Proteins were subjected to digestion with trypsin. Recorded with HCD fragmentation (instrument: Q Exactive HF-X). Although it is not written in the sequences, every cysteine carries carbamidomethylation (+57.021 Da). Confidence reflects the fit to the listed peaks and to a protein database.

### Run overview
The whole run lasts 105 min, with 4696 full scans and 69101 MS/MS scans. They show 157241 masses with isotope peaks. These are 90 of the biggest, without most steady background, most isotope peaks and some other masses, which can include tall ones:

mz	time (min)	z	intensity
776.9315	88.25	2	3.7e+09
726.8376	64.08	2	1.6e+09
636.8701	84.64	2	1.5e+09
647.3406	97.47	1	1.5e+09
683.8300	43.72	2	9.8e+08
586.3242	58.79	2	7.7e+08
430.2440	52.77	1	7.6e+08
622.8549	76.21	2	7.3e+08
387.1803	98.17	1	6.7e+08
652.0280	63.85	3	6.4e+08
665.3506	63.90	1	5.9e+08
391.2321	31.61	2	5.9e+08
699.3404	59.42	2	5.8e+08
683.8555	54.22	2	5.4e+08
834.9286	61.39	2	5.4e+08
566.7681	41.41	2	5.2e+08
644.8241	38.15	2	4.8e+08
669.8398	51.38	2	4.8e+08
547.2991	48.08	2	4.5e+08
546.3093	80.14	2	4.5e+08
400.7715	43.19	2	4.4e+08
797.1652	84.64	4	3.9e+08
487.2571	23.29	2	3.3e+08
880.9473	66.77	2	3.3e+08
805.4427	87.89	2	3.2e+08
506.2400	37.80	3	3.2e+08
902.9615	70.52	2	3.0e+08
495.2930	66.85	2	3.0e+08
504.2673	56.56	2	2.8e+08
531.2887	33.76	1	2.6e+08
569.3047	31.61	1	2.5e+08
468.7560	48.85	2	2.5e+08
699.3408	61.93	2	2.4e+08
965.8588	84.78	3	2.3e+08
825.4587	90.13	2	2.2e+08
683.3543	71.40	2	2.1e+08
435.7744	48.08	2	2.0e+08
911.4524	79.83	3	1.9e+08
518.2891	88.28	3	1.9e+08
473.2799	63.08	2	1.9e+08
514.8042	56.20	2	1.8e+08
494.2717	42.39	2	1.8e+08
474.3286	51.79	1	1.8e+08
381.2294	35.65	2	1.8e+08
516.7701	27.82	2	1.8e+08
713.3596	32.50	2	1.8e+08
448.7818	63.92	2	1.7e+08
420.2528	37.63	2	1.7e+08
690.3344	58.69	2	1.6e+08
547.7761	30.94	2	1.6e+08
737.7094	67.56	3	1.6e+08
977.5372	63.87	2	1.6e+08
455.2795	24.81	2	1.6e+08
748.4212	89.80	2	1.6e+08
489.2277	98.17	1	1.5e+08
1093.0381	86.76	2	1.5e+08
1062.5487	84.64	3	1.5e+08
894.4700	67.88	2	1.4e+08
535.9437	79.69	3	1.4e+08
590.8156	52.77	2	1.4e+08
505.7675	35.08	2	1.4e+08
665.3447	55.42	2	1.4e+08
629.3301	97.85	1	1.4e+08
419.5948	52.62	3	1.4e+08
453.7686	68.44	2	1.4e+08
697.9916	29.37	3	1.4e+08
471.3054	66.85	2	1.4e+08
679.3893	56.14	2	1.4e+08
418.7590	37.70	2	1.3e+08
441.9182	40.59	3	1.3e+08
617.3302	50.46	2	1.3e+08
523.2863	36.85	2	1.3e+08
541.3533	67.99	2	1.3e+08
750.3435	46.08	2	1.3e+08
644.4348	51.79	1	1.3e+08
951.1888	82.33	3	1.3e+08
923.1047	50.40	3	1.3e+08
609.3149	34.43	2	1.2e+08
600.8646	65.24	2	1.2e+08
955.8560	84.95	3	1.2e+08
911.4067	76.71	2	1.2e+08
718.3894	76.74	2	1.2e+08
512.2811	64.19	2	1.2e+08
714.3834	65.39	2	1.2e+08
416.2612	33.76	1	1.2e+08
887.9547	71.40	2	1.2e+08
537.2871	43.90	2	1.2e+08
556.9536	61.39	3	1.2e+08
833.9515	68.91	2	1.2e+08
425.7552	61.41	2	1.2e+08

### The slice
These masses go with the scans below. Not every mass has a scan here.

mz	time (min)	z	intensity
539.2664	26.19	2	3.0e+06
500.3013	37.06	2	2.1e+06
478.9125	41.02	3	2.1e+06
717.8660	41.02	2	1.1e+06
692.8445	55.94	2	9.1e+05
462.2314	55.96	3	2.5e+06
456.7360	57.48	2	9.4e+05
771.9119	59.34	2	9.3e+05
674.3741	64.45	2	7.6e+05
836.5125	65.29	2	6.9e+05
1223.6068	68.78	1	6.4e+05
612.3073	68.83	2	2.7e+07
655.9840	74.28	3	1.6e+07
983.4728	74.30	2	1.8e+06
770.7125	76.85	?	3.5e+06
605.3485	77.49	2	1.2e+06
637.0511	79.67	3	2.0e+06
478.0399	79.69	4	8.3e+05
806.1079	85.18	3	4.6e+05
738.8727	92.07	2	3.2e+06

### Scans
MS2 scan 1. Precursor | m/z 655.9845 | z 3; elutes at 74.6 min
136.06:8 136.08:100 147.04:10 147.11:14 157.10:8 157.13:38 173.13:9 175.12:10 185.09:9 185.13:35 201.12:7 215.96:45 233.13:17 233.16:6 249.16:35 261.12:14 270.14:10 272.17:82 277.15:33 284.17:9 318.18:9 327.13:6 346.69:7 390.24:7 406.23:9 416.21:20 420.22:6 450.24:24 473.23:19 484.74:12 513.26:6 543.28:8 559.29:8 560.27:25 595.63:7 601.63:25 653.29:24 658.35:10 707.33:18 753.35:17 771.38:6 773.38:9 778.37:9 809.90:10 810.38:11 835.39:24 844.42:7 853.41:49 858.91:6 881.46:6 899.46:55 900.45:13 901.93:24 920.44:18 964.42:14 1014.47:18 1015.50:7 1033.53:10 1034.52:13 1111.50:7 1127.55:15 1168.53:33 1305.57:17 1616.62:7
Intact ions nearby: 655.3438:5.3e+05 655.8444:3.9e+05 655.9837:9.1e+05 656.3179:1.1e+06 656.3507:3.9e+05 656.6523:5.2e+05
What each peak is: 136.08 [Y immonium], 853.41 [y17^2+], 1168.53 [y12], 560.27 [y6], 601.63 [y18^3+], 901.93 [y18^2+], 653.29 [y13^2+], 835.39 [y9], 416.21 [y4], 473.23 [y5], 707.33 [y7], 1305.57 [y13], 233.13 [a2], 753.35 [y15^2+], 964.42 [y10], 261.12 [b2], 147.11 [y1], 809.90 [y16^2+], 778.37 [y8], 844.42 [y17-H2O^2+], 1111.50 [y11], 327.13 [int. GPGD]
Top hit: YPSLSIHGFEGAFSGPGDK (99%)

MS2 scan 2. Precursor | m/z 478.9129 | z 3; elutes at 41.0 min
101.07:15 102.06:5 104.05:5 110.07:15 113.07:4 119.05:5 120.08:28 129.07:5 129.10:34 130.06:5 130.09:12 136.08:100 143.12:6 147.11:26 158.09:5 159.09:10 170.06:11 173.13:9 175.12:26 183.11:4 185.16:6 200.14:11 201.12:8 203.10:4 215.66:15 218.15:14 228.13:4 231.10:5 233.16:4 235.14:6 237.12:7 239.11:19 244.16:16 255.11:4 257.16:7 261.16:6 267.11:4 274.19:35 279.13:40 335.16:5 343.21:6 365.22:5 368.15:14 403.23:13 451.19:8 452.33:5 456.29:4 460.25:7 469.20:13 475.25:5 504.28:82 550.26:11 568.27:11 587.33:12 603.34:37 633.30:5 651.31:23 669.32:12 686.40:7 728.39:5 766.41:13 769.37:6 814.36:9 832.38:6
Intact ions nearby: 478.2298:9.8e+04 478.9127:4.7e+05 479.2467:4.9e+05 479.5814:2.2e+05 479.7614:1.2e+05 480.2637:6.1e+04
What each peak is: 136.08 [Y immonium], 504.28 [y4], 603.34 [y5], 274.19 [y2], 175.12 [y1], 651.31 [b6-H2O], 239.11 [b2], 110.07 [H immonium], 368.15 [b3], 469.20 [b4], 766.41 [y6], 403.23 [y3], 669.32 [b6], 550.26 [b5-H2O], 568.27 [b5], 173.13 [int. TV-CO], 451.19 [b4-H2O], 201.12 [int. TV], 257.16 [y2-NH3], 832.38 [b7], 158.09 [y1-NH3], 102.06 [E immonium], 475.25 [y8-NH3^2+], 231.10 [int. ET], 335.16 [b6^2+], 183.11 [int. TV-H2O], 267.11 [int. HE], 203.10 [int. ET-CO]
Top hit: THETVTYVTEVR (99%)

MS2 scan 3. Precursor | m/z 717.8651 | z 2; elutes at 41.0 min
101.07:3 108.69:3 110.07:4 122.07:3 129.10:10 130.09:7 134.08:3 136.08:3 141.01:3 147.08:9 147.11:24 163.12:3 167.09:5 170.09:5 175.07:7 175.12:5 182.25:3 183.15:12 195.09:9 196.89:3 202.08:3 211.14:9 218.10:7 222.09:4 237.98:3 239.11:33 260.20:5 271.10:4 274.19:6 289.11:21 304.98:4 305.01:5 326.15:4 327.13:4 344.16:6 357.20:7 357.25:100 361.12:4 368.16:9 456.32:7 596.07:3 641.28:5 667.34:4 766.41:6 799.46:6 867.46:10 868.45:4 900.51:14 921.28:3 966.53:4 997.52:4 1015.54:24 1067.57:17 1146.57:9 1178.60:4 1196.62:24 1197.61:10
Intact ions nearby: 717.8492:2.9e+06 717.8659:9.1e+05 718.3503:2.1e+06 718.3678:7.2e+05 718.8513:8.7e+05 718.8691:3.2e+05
Same neutral mass as scan 2, in a different charge state and at about the same time. Recurring here: that scan's b2, b3, y1, y2 and y6.
What each peak is: 239.11 [b2], 1196.62 [y10], 1067.57 [y9], 867.46 [y7], 368.16 [b3], 274.19 [y2], 766.41 [y6], 175.12 [y1], 966.53 [y8], 667.34 [y11^2+], 1178.60 [y10-H2O], 110.07 [H immonium], 136.08 [Y immonium]
Top hit: THETVTYVTEVR (99%)

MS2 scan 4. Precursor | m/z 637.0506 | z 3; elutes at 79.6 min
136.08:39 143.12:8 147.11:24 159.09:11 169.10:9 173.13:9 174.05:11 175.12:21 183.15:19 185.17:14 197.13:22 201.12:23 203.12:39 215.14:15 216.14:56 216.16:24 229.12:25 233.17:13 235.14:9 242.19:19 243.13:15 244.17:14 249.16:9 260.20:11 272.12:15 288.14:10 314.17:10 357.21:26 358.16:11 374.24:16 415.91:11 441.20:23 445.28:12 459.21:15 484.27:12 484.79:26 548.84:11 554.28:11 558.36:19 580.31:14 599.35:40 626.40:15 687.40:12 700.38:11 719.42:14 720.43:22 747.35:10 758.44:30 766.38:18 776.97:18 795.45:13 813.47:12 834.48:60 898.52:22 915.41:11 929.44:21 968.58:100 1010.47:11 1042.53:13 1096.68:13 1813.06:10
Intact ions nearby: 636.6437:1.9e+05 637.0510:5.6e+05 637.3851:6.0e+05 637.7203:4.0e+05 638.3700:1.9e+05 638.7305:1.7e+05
What each peak is: 968.58 [y9], 834.48 [y15^2+], 758.44 [y7], 357.21 [b3], 484.79 [y9^2+], 229.12 [int. DL], 147.11 [y1], 201.12 [int. DL-CO], 197.13 [int. TL-H2O], 898.52 [y16^2+], 720.43 [y13^2+], 242.19 [b2], 558.36 [y5], 776.97 [y14^2+], 374.24 [y3], 243.13 [int. LE], 215.14 [int. TL], 459.21 [int. DLET], 1096.68 [y10], 445.28 [y4], 687.40 [y6], 813.47 [b7], 548.84 [y10^2+], 260.20 [y2], 700.38 [b6], 358.16 [int. DLE], 314.17 [int. LAE]
Top hit: IKDLETLKPLAELANLK (99%)

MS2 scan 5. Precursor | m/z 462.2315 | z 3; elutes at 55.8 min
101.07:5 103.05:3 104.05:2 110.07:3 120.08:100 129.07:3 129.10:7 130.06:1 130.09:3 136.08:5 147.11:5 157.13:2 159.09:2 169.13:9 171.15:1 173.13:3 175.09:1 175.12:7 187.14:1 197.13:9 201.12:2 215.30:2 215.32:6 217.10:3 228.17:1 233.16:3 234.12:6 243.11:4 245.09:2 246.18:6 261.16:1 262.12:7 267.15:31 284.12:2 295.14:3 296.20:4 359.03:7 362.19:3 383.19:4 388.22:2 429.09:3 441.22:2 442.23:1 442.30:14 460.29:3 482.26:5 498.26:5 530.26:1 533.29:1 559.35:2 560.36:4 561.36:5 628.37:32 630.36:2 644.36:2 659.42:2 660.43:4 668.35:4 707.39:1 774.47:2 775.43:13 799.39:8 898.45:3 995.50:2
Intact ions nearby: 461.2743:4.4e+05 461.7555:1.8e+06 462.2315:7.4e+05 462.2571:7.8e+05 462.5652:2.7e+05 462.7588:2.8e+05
What each peak is: 120.08 [F immonium], 799.39 [y6], 175.12 [y1], 101.07 [a2], 498.26 [y8^2+], 243.11 [b3], 668.35 [y5], 129.07 [b2], 898.45 [y7], 110.07 [H immonium], 441.22 [y3], 995.50 [y8], 104.05 [M immonium]
Top hit: GANFPVMNLHER (99%)

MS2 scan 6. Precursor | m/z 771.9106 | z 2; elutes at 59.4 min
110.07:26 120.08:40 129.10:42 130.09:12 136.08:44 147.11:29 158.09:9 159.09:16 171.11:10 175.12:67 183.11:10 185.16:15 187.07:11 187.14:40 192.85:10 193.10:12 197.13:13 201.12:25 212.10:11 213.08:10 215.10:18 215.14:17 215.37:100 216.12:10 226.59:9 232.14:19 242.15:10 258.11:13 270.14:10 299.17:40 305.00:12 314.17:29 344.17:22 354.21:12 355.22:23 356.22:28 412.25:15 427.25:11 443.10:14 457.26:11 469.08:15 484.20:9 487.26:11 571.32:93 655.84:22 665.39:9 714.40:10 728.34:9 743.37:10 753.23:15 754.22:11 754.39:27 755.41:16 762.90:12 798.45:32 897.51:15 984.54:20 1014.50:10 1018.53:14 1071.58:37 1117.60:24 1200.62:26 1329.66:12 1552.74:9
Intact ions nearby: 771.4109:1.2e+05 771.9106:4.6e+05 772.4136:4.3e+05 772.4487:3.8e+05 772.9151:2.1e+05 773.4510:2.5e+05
What each peak is: 571.32 [y5], 175.12 [y1], 187.14 [a2], 1071.58 [y10], 798.45 [y7], 1200.62 [y11], 655.84 [y12-H2O^2+], 984.54 [y9], 232.14 [y2], 215.14 [b2], 897.51 [y8], 197.13 [b2-H2O], 762.90 [prec-H2O^2+], 158.09 [y1-NH3], 728.34 [b7-NH3]
Top hit: TLQESSVNIPLEGR (99%)

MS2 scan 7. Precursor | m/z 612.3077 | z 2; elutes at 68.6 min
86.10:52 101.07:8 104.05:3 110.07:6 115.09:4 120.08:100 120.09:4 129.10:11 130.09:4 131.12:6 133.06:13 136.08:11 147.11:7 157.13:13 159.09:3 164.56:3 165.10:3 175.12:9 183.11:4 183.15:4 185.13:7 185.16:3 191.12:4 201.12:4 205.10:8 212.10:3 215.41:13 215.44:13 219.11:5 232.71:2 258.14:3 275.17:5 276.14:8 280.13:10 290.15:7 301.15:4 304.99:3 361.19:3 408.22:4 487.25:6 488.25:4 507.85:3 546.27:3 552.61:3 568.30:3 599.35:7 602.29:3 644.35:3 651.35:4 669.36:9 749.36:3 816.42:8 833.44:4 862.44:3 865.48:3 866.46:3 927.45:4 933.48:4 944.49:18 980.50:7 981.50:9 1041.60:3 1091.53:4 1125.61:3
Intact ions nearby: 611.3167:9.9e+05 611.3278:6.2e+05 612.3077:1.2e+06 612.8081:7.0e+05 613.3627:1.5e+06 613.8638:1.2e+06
What each peak is: 120.08 [F immonium], 86.10 [L/I immonium], 944.49 [b9], 133.06 [y2], 280.13 [y3], 669.36 [b7], 101.07 [Q immonium], 276.14 [int. FQ], 816.42 [b8], 205.10 [int. FG], 927.45 [b9-NH3], 651.35 [b7-H2O], 1091.53 [b10], 301.15 [b3], 568.30 [b6], 546.27 [b10^2+]
Top hit: KGDPLGTFQFGG (99%)

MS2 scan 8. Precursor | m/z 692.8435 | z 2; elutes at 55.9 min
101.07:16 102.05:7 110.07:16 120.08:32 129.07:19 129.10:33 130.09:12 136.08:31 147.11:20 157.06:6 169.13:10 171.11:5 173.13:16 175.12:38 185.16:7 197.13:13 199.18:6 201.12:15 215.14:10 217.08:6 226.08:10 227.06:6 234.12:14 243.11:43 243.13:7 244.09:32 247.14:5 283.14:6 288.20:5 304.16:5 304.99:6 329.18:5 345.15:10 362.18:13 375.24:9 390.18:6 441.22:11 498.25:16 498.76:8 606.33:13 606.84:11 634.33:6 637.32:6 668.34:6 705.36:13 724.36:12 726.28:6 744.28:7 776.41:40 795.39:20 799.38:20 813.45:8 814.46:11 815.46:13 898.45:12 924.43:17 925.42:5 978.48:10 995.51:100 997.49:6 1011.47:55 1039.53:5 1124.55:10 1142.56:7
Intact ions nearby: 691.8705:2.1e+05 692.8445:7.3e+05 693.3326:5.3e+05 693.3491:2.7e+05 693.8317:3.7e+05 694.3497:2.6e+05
Same neutral mass as scan 5, in a different charge state and at about the same time. Recurring here: that scan's b3, y1, y3, y5, y6, y7, y8 and y8^2+.
What each peak is: 995.51 [y8], 243.11 [b3], 175.12 [y1], 120.08 [F immonium], 799.38 [y6], 129.07 [b2], 101.07 [a2], 498.25 [y8^2+], 110.07 [H immonium], 362.18 [a4], 898.45 [y7], 441.22 [y3], 345.15 [int. VMN], 226.08 [b3-NH3], 978.48 [y8-NH3], 1124.55 [y9-H2O], 1142.56 [y9], 102.05 [E immonium], 390.18 [b4], 668.34 [y5], 304.16 [y2]
Top hit: GANFPVMNLHER (99%)

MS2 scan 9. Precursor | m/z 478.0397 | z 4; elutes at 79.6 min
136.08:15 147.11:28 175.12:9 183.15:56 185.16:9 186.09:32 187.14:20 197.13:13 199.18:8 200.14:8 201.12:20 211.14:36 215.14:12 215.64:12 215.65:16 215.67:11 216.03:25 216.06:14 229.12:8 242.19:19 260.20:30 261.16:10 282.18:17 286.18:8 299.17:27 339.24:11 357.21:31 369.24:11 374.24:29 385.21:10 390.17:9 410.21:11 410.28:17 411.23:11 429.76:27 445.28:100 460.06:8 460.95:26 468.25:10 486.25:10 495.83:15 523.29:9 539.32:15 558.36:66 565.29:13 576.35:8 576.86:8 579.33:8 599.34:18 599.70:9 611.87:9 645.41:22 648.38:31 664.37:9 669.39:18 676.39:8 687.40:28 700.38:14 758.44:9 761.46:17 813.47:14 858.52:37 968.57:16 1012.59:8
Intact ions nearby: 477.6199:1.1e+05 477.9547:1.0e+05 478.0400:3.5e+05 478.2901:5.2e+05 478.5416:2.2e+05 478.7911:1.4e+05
The same neutral mass as scan 4, at another charge and at about the same time. Shared peaks include that scan's y1, y2, y3, y4, y5, y6, y7 and y9.
What each peak is: 445.28 [y4], 558.36 [y5], 357.21 [b3], 260.20 [y2], 374.24 [y3], 147.11 [y1], 687.40 [y6], 299.17 [int. LAN], 242.19 [b2], 669.39 [y6-H2O], 599.34 [b5], 410.28 [int. KPLA], 282.18 [int. PLA], 968.57 [y9], 813.47 [b7], 700.38 [b6], 339.24 [int. LKP], 411.23 [int. PLAE], 385.21 [int. AELA], 758.44 [y7], 611.87 [b11^2+], 576.35 [b10^2+], 676.39 [b12^2+]
Top hit: IKDLETLKPLAELANLK (99%)

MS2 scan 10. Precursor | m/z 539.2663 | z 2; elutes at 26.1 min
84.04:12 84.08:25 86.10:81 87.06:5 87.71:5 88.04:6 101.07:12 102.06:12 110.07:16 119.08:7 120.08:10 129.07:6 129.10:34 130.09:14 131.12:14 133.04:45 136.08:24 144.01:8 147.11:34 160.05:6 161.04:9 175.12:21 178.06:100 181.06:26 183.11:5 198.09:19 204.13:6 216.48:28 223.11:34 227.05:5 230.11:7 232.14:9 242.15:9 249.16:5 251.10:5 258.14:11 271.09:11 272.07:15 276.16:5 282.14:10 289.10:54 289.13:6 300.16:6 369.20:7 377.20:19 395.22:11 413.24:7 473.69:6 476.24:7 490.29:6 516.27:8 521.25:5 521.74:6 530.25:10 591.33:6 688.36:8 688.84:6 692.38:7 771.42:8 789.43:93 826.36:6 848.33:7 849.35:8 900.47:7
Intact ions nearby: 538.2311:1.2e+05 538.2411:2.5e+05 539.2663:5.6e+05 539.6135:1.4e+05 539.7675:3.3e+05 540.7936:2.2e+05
What each peak is: 789.43 [y7], 86.10 [L/I immonium], 289.10 [b2], 133.04 [a1], 129.10 [y1-H2O], 147.11 [y1], 84.08 [K-NH3 immonium], 377.20 [y3], 272.07 [b2-NH3], 130.09 [y1-NH3], 84.04 [E-H2O immonium], 102.06 [E immonium], 101.07 [Q immonium], 395.22 [y7^2+], 271.09 [b2-H2O], 258.14 [y2-H2O], 282.14 [int. PTT-H2O], 771.42 [y7-H2O], 900.47 [y8-NH3], 413.24 [int. PTTI], 692.38 [y6], 591.33 [y5], 300.16 [int. PTT], 490.29 [y4], 276.16 [y2]
Top hit: CQPTTITEK (99%)

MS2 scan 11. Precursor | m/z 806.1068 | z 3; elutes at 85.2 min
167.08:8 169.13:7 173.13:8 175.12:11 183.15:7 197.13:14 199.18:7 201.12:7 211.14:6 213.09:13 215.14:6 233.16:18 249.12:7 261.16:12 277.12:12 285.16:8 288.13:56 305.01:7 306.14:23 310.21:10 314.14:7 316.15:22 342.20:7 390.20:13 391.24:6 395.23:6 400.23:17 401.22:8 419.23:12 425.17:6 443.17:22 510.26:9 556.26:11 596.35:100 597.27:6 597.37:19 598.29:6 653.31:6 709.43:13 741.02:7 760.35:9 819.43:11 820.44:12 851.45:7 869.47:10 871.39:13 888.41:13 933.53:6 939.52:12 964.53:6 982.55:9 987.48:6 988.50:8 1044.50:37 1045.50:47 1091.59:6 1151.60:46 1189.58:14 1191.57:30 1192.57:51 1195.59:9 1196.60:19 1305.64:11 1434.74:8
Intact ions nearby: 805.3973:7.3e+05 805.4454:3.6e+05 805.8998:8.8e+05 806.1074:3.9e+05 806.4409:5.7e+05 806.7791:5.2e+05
What each peak is: none made
Top hit: no confident match

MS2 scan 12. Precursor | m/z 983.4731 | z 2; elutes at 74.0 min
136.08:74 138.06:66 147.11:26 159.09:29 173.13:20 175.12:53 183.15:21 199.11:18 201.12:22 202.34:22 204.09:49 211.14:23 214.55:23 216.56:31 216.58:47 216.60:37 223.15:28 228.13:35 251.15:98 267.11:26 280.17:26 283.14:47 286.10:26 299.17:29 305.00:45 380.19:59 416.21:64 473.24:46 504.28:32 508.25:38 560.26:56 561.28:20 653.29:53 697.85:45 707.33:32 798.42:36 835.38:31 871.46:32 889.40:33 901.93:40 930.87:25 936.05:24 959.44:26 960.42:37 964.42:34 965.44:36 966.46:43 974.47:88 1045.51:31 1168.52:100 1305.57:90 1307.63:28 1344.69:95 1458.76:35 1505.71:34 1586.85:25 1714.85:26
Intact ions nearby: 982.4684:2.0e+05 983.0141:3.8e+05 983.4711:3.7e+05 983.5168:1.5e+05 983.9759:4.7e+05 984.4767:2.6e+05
Same neutral mass as scan 1, at another charge. Shared peaks include scan 1's y5, y6, y7, y9, y12, y13, y13^2+ and y18^2+.
What each peak is: 1168.52 [y12], 1305.57 [y13], 974.47 [prec-H2O^2+], 136.08 [Y immonium], 416.21 [y4], 560.26 [y6], 653.29 [y13^2+], 473.24 [y5], 901.93 [y18^2+], 798.42 [b7], 1505.71 [y15], 707.33 [y7], 835.38 [y9], 147.11 [y1]
Top hit: YPSLSIHGFEGAFSGPGDK (99%)

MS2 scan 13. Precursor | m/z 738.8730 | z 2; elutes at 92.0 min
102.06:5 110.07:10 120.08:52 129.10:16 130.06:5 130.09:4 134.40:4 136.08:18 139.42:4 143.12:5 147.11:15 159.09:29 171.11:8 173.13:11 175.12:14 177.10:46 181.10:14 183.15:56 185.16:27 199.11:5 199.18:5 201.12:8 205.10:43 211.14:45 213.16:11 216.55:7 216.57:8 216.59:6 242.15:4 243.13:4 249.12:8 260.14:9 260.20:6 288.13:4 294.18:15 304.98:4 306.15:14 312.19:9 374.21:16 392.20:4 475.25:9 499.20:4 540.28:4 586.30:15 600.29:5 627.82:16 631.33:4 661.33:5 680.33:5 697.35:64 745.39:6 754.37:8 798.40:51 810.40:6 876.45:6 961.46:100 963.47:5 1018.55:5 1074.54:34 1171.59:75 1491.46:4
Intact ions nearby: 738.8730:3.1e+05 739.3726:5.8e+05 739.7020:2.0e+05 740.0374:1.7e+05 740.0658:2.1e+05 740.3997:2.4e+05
What each peak is: 961.46 [y7], 1171.59 [b10], 697.35 [y5], 183.15 [int. PL-CO], 120.08 [F immonium], 798.40 [y6], 177.10 [a2], 211.14 [int. PL], 205.10 [b2], 1074.54 [y8], 136.08 [Y immonium], 374.21 [int. PLY], 627.82 [y10-H2O^2+], 294.18 [int. TPL-H2O], 586.30 [y9^2+], 181.10 [int. TP-H2O], 306.15 [b3], 175.12 [y1], 475.25 [int. TPLY], 312.19 [int. TPL], 249.12 [int. FT], 171.11 [int. TP-CO], 199.11 [int. TP], 680.33 [y5-NH3], 661.33 [b6-H2O], 600.29 [y4], 392.20 [int. PFF], 288.13 [b3-H2O]
Top hit: GFTPLYTPFFMR (99%)

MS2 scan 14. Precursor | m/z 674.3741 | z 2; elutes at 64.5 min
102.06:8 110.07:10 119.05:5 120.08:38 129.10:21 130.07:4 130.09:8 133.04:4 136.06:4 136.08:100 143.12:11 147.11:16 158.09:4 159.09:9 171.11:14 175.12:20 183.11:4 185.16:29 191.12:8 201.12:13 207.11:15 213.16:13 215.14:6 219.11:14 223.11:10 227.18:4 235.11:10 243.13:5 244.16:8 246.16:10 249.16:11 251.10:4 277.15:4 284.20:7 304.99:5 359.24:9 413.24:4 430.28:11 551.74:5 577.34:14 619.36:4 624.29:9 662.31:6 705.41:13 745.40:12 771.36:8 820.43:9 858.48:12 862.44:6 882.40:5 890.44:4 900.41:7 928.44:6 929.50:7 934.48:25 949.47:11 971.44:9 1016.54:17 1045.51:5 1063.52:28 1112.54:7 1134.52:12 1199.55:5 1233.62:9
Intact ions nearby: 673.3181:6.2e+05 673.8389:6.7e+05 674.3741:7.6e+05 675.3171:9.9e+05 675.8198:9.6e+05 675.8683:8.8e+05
What each peak is: 120.08 [F immonium], 175.12 [y1], 1016.54 [y10], 219.11 [b2], 858.48 [y8], 745.40 [y7], 191.12 [a2], 929.50 [y9], 158.09 [y1-NH3]
Top hit: AFISALANGNTIR (90%)
Apparently also in the isolation window: LGIENDQFALAR [z=2] - 171.11 [b2], 246.16 [y2], 284.20 [b3], 359.24 [y3], 413.24 [b4], 430.28 [y4], 577.34 [y5], 705.41 [y6], 820.43 [y7], 934.48 [y8], 1063.52 [y9], 1233.62 [y11]

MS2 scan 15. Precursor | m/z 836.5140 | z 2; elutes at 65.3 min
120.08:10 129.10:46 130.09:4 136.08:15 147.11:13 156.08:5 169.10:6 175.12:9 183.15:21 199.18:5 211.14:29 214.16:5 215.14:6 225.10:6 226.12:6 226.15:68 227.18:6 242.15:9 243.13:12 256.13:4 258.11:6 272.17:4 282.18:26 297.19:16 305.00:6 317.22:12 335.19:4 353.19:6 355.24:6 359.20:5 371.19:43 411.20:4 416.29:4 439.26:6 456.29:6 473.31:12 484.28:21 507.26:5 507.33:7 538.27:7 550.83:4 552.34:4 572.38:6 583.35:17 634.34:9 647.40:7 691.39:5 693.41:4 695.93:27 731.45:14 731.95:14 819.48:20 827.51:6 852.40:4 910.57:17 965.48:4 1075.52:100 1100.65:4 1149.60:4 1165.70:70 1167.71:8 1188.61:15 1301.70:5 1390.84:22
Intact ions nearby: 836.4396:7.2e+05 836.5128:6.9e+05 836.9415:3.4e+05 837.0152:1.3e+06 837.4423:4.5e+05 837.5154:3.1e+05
What each peak is: 1165.70 [y12], 129.10 [y1-H2O], 211.14 [b2], 695.93 [y14^2+], 282.18 [b3], 1390.84 [y14], 183.15 [a2], 910.57 [y9], 583.35 [y12^2+], 297.19 [int. APK], 731.95 [y15^2+ M+1], 731.45 [y15^2+], 147.11 [y1], 317.22 [y3], 473.31 [y5], 647.40 [y13^2+], 507.33 [b5], 456.29 [y5-NH3], 572.38 [y6], 827.51 [prec-H2O^2+], 353.19 [int. PGTP], 416.29 [y4], 256.13 [int. PGT], 130.09 [y1-NH3], 550.83 [b11^2+], 1100.65 [b11]
Top hit: PLAPKPGTPLQVGVGLK (99%)

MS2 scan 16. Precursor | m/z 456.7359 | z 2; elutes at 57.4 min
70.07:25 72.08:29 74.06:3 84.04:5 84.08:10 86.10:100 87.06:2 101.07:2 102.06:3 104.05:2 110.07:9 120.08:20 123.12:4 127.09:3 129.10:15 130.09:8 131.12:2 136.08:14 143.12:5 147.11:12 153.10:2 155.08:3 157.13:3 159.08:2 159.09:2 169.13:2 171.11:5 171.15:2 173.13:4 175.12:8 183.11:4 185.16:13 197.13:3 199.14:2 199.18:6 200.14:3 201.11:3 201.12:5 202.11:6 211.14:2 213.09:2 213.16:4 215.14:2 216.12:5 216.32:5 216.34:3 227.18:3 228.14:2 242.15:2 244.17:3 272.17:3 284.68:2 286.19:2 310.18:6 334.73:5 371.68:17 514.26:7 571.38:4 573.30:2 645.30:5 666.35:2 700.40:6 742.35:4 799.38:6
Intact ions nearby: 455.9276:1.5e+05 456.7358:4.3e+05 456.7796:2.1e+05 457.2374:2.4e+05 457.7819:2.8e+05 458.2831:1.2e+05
What each peak is: 86.10 [L/I immonium], 70.07 [P immonium], 120.08 [F immonium], 371.68 [y6^2+], 129.10 [y1-H2O], 136.08 [Y immonium], 147.11 [y1], 84.08 [K-NH3 immonium], 130.09 [y1-NH3], 514.26 [y4], 799.38 [y7], 310.18 [y2], 645.30 [y5], 143.12 [a2], 171.11 [b2], 742.35 [y6], 127.09 [int. GP-CO], 155.08 [int. GP], 153.10 [b2-H2O], 104.05 [M immonium]
Top hit: LGPMGFYK (99%)

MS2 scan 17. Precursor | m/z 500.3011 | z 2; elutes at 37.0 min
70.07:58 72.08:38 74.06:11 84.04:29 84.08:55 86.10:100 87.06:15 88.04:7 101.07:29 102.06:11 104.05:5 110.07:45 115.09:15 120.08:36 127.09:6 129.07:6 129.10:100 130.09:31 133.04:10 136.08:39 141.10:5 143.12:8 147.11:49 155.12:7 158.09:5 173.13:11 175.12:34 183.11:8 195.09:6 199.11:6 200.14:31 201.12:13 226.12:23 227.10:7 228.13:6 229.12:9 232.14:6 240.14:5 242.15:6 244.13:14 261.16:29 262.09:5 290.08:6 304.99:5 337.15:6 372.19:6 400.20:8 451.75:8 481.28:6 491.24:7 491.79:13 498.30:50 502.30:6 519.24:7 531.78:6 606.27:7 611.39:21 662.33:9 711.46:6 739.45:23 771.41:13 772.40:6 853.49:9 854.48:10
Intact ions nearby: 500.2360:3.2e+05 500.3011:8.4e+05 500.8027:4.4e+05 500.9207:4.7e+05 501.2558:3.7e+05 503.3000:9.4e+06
What each peak is: 129.10 [y1-H2O], 86.10 [L/I immonium], 84.08 [K-NH3 immonium], 498.30 [b4], 147.11 [y1], 130.09 [y1-NH3], 101.07 [Q immonium], 261.16 [y2], 84.04 [Q-NH3 immonium], 739.45 [b6], 611.39 [b5], 87.06 [N immonium], 244.13 [y2-NH3], 491.79 [prec-NH3^2+], 853.49 [b7], 88.04 [D immonium], 502.30 [y4], 372.19 [y3-NH3], 481.28 [b4-NH3]
Top hit: RLIDIQNK (99%)

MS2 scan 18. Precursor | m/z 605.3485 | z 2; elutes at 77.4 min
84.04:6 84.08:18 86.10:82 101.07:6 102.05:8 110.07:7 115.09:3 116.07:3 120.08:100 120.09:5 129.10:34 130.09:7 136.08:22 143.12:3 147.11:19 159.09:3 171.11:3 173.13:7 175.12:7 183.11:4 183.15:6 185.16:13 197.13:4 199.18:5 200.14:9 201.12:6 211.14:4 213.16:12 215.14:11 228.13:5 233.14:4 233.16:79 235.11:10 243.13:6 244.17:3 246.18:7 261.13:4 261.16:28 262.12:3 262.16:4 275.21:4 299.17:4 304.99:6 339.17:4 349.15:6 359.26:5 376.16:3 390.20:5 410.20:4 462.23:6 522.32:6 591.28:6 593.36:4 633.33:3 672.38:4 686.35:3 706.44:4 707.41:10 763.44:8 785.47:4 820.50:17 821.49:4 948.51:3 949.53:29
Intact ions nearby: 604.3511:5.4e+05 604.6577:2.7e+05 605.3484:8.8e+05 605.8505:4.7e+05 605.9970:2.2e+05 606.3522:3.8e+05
What each peak is: 120.08 [F immonium], 86.10 [L/I immonium], 233.16 [a2], 129.10 [y1-H2O], 949.53 [y8], 261.16 [b2], 136.08 [Y immonium], 147.11 [y1], 84.08 [K-NH3 immonium], 820.50 [y7], 185.16 [int. IV-CO], 213.16 [int. IV], 215.14 [int. LE-CO], 707.41 [y6], 235.11 [int. AY], 200.14 [int. LN-CO], 102.05 [E immonium], 130.09 [y1-NH3], 246.18 [y2], 243.13 [int. LE], 84.04 [E-H2O immonium], 462.23 [int. LNAY], 522.32 [y4], 349.15 [int. NAY], 390.20 [b3], 359.26 [y3], 228.13 [int. LN], 299.17 [int. LNA], 593.36 [y5]
Top hit: FLELNAYIVK (99%)

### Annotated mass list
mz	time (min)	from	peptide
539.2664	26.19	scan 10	CQPTTITEK
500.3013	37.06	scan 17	RLIDIQNK
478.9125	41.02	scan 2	THETVTYVTEVR
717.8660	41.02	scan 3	THETVTYVTEVR
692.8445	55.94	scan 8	GANFPVMNLHER
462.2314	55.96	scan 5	GANFPVMNLHER
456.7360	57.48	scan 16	LGPMGFYK
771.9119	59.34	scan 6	TLQESSVNIPLEGR
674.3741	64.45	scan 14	AFISALANGNTIR
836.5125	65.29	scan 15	PLAPKPGTPLQVGVGLK
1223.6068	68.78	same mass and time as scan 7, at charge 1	KGDPLGTFQFGG
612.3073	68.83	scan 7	KGDPLGTFQFGG
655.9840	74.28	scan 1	YPSLSIHGFEGAFSGPGDK
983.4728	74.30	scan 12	YPSLSIHGFEGAFSGPGDK
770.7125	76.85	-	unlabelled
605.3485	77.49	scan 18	FLELNAYIVK
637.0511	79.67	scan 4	IKDLETLKPLAELANLK
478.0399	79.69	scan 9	IKDLETLKPLAELANLK
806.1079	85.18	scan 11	unlabelled
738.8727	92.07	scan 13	GFTPLYTPFFMR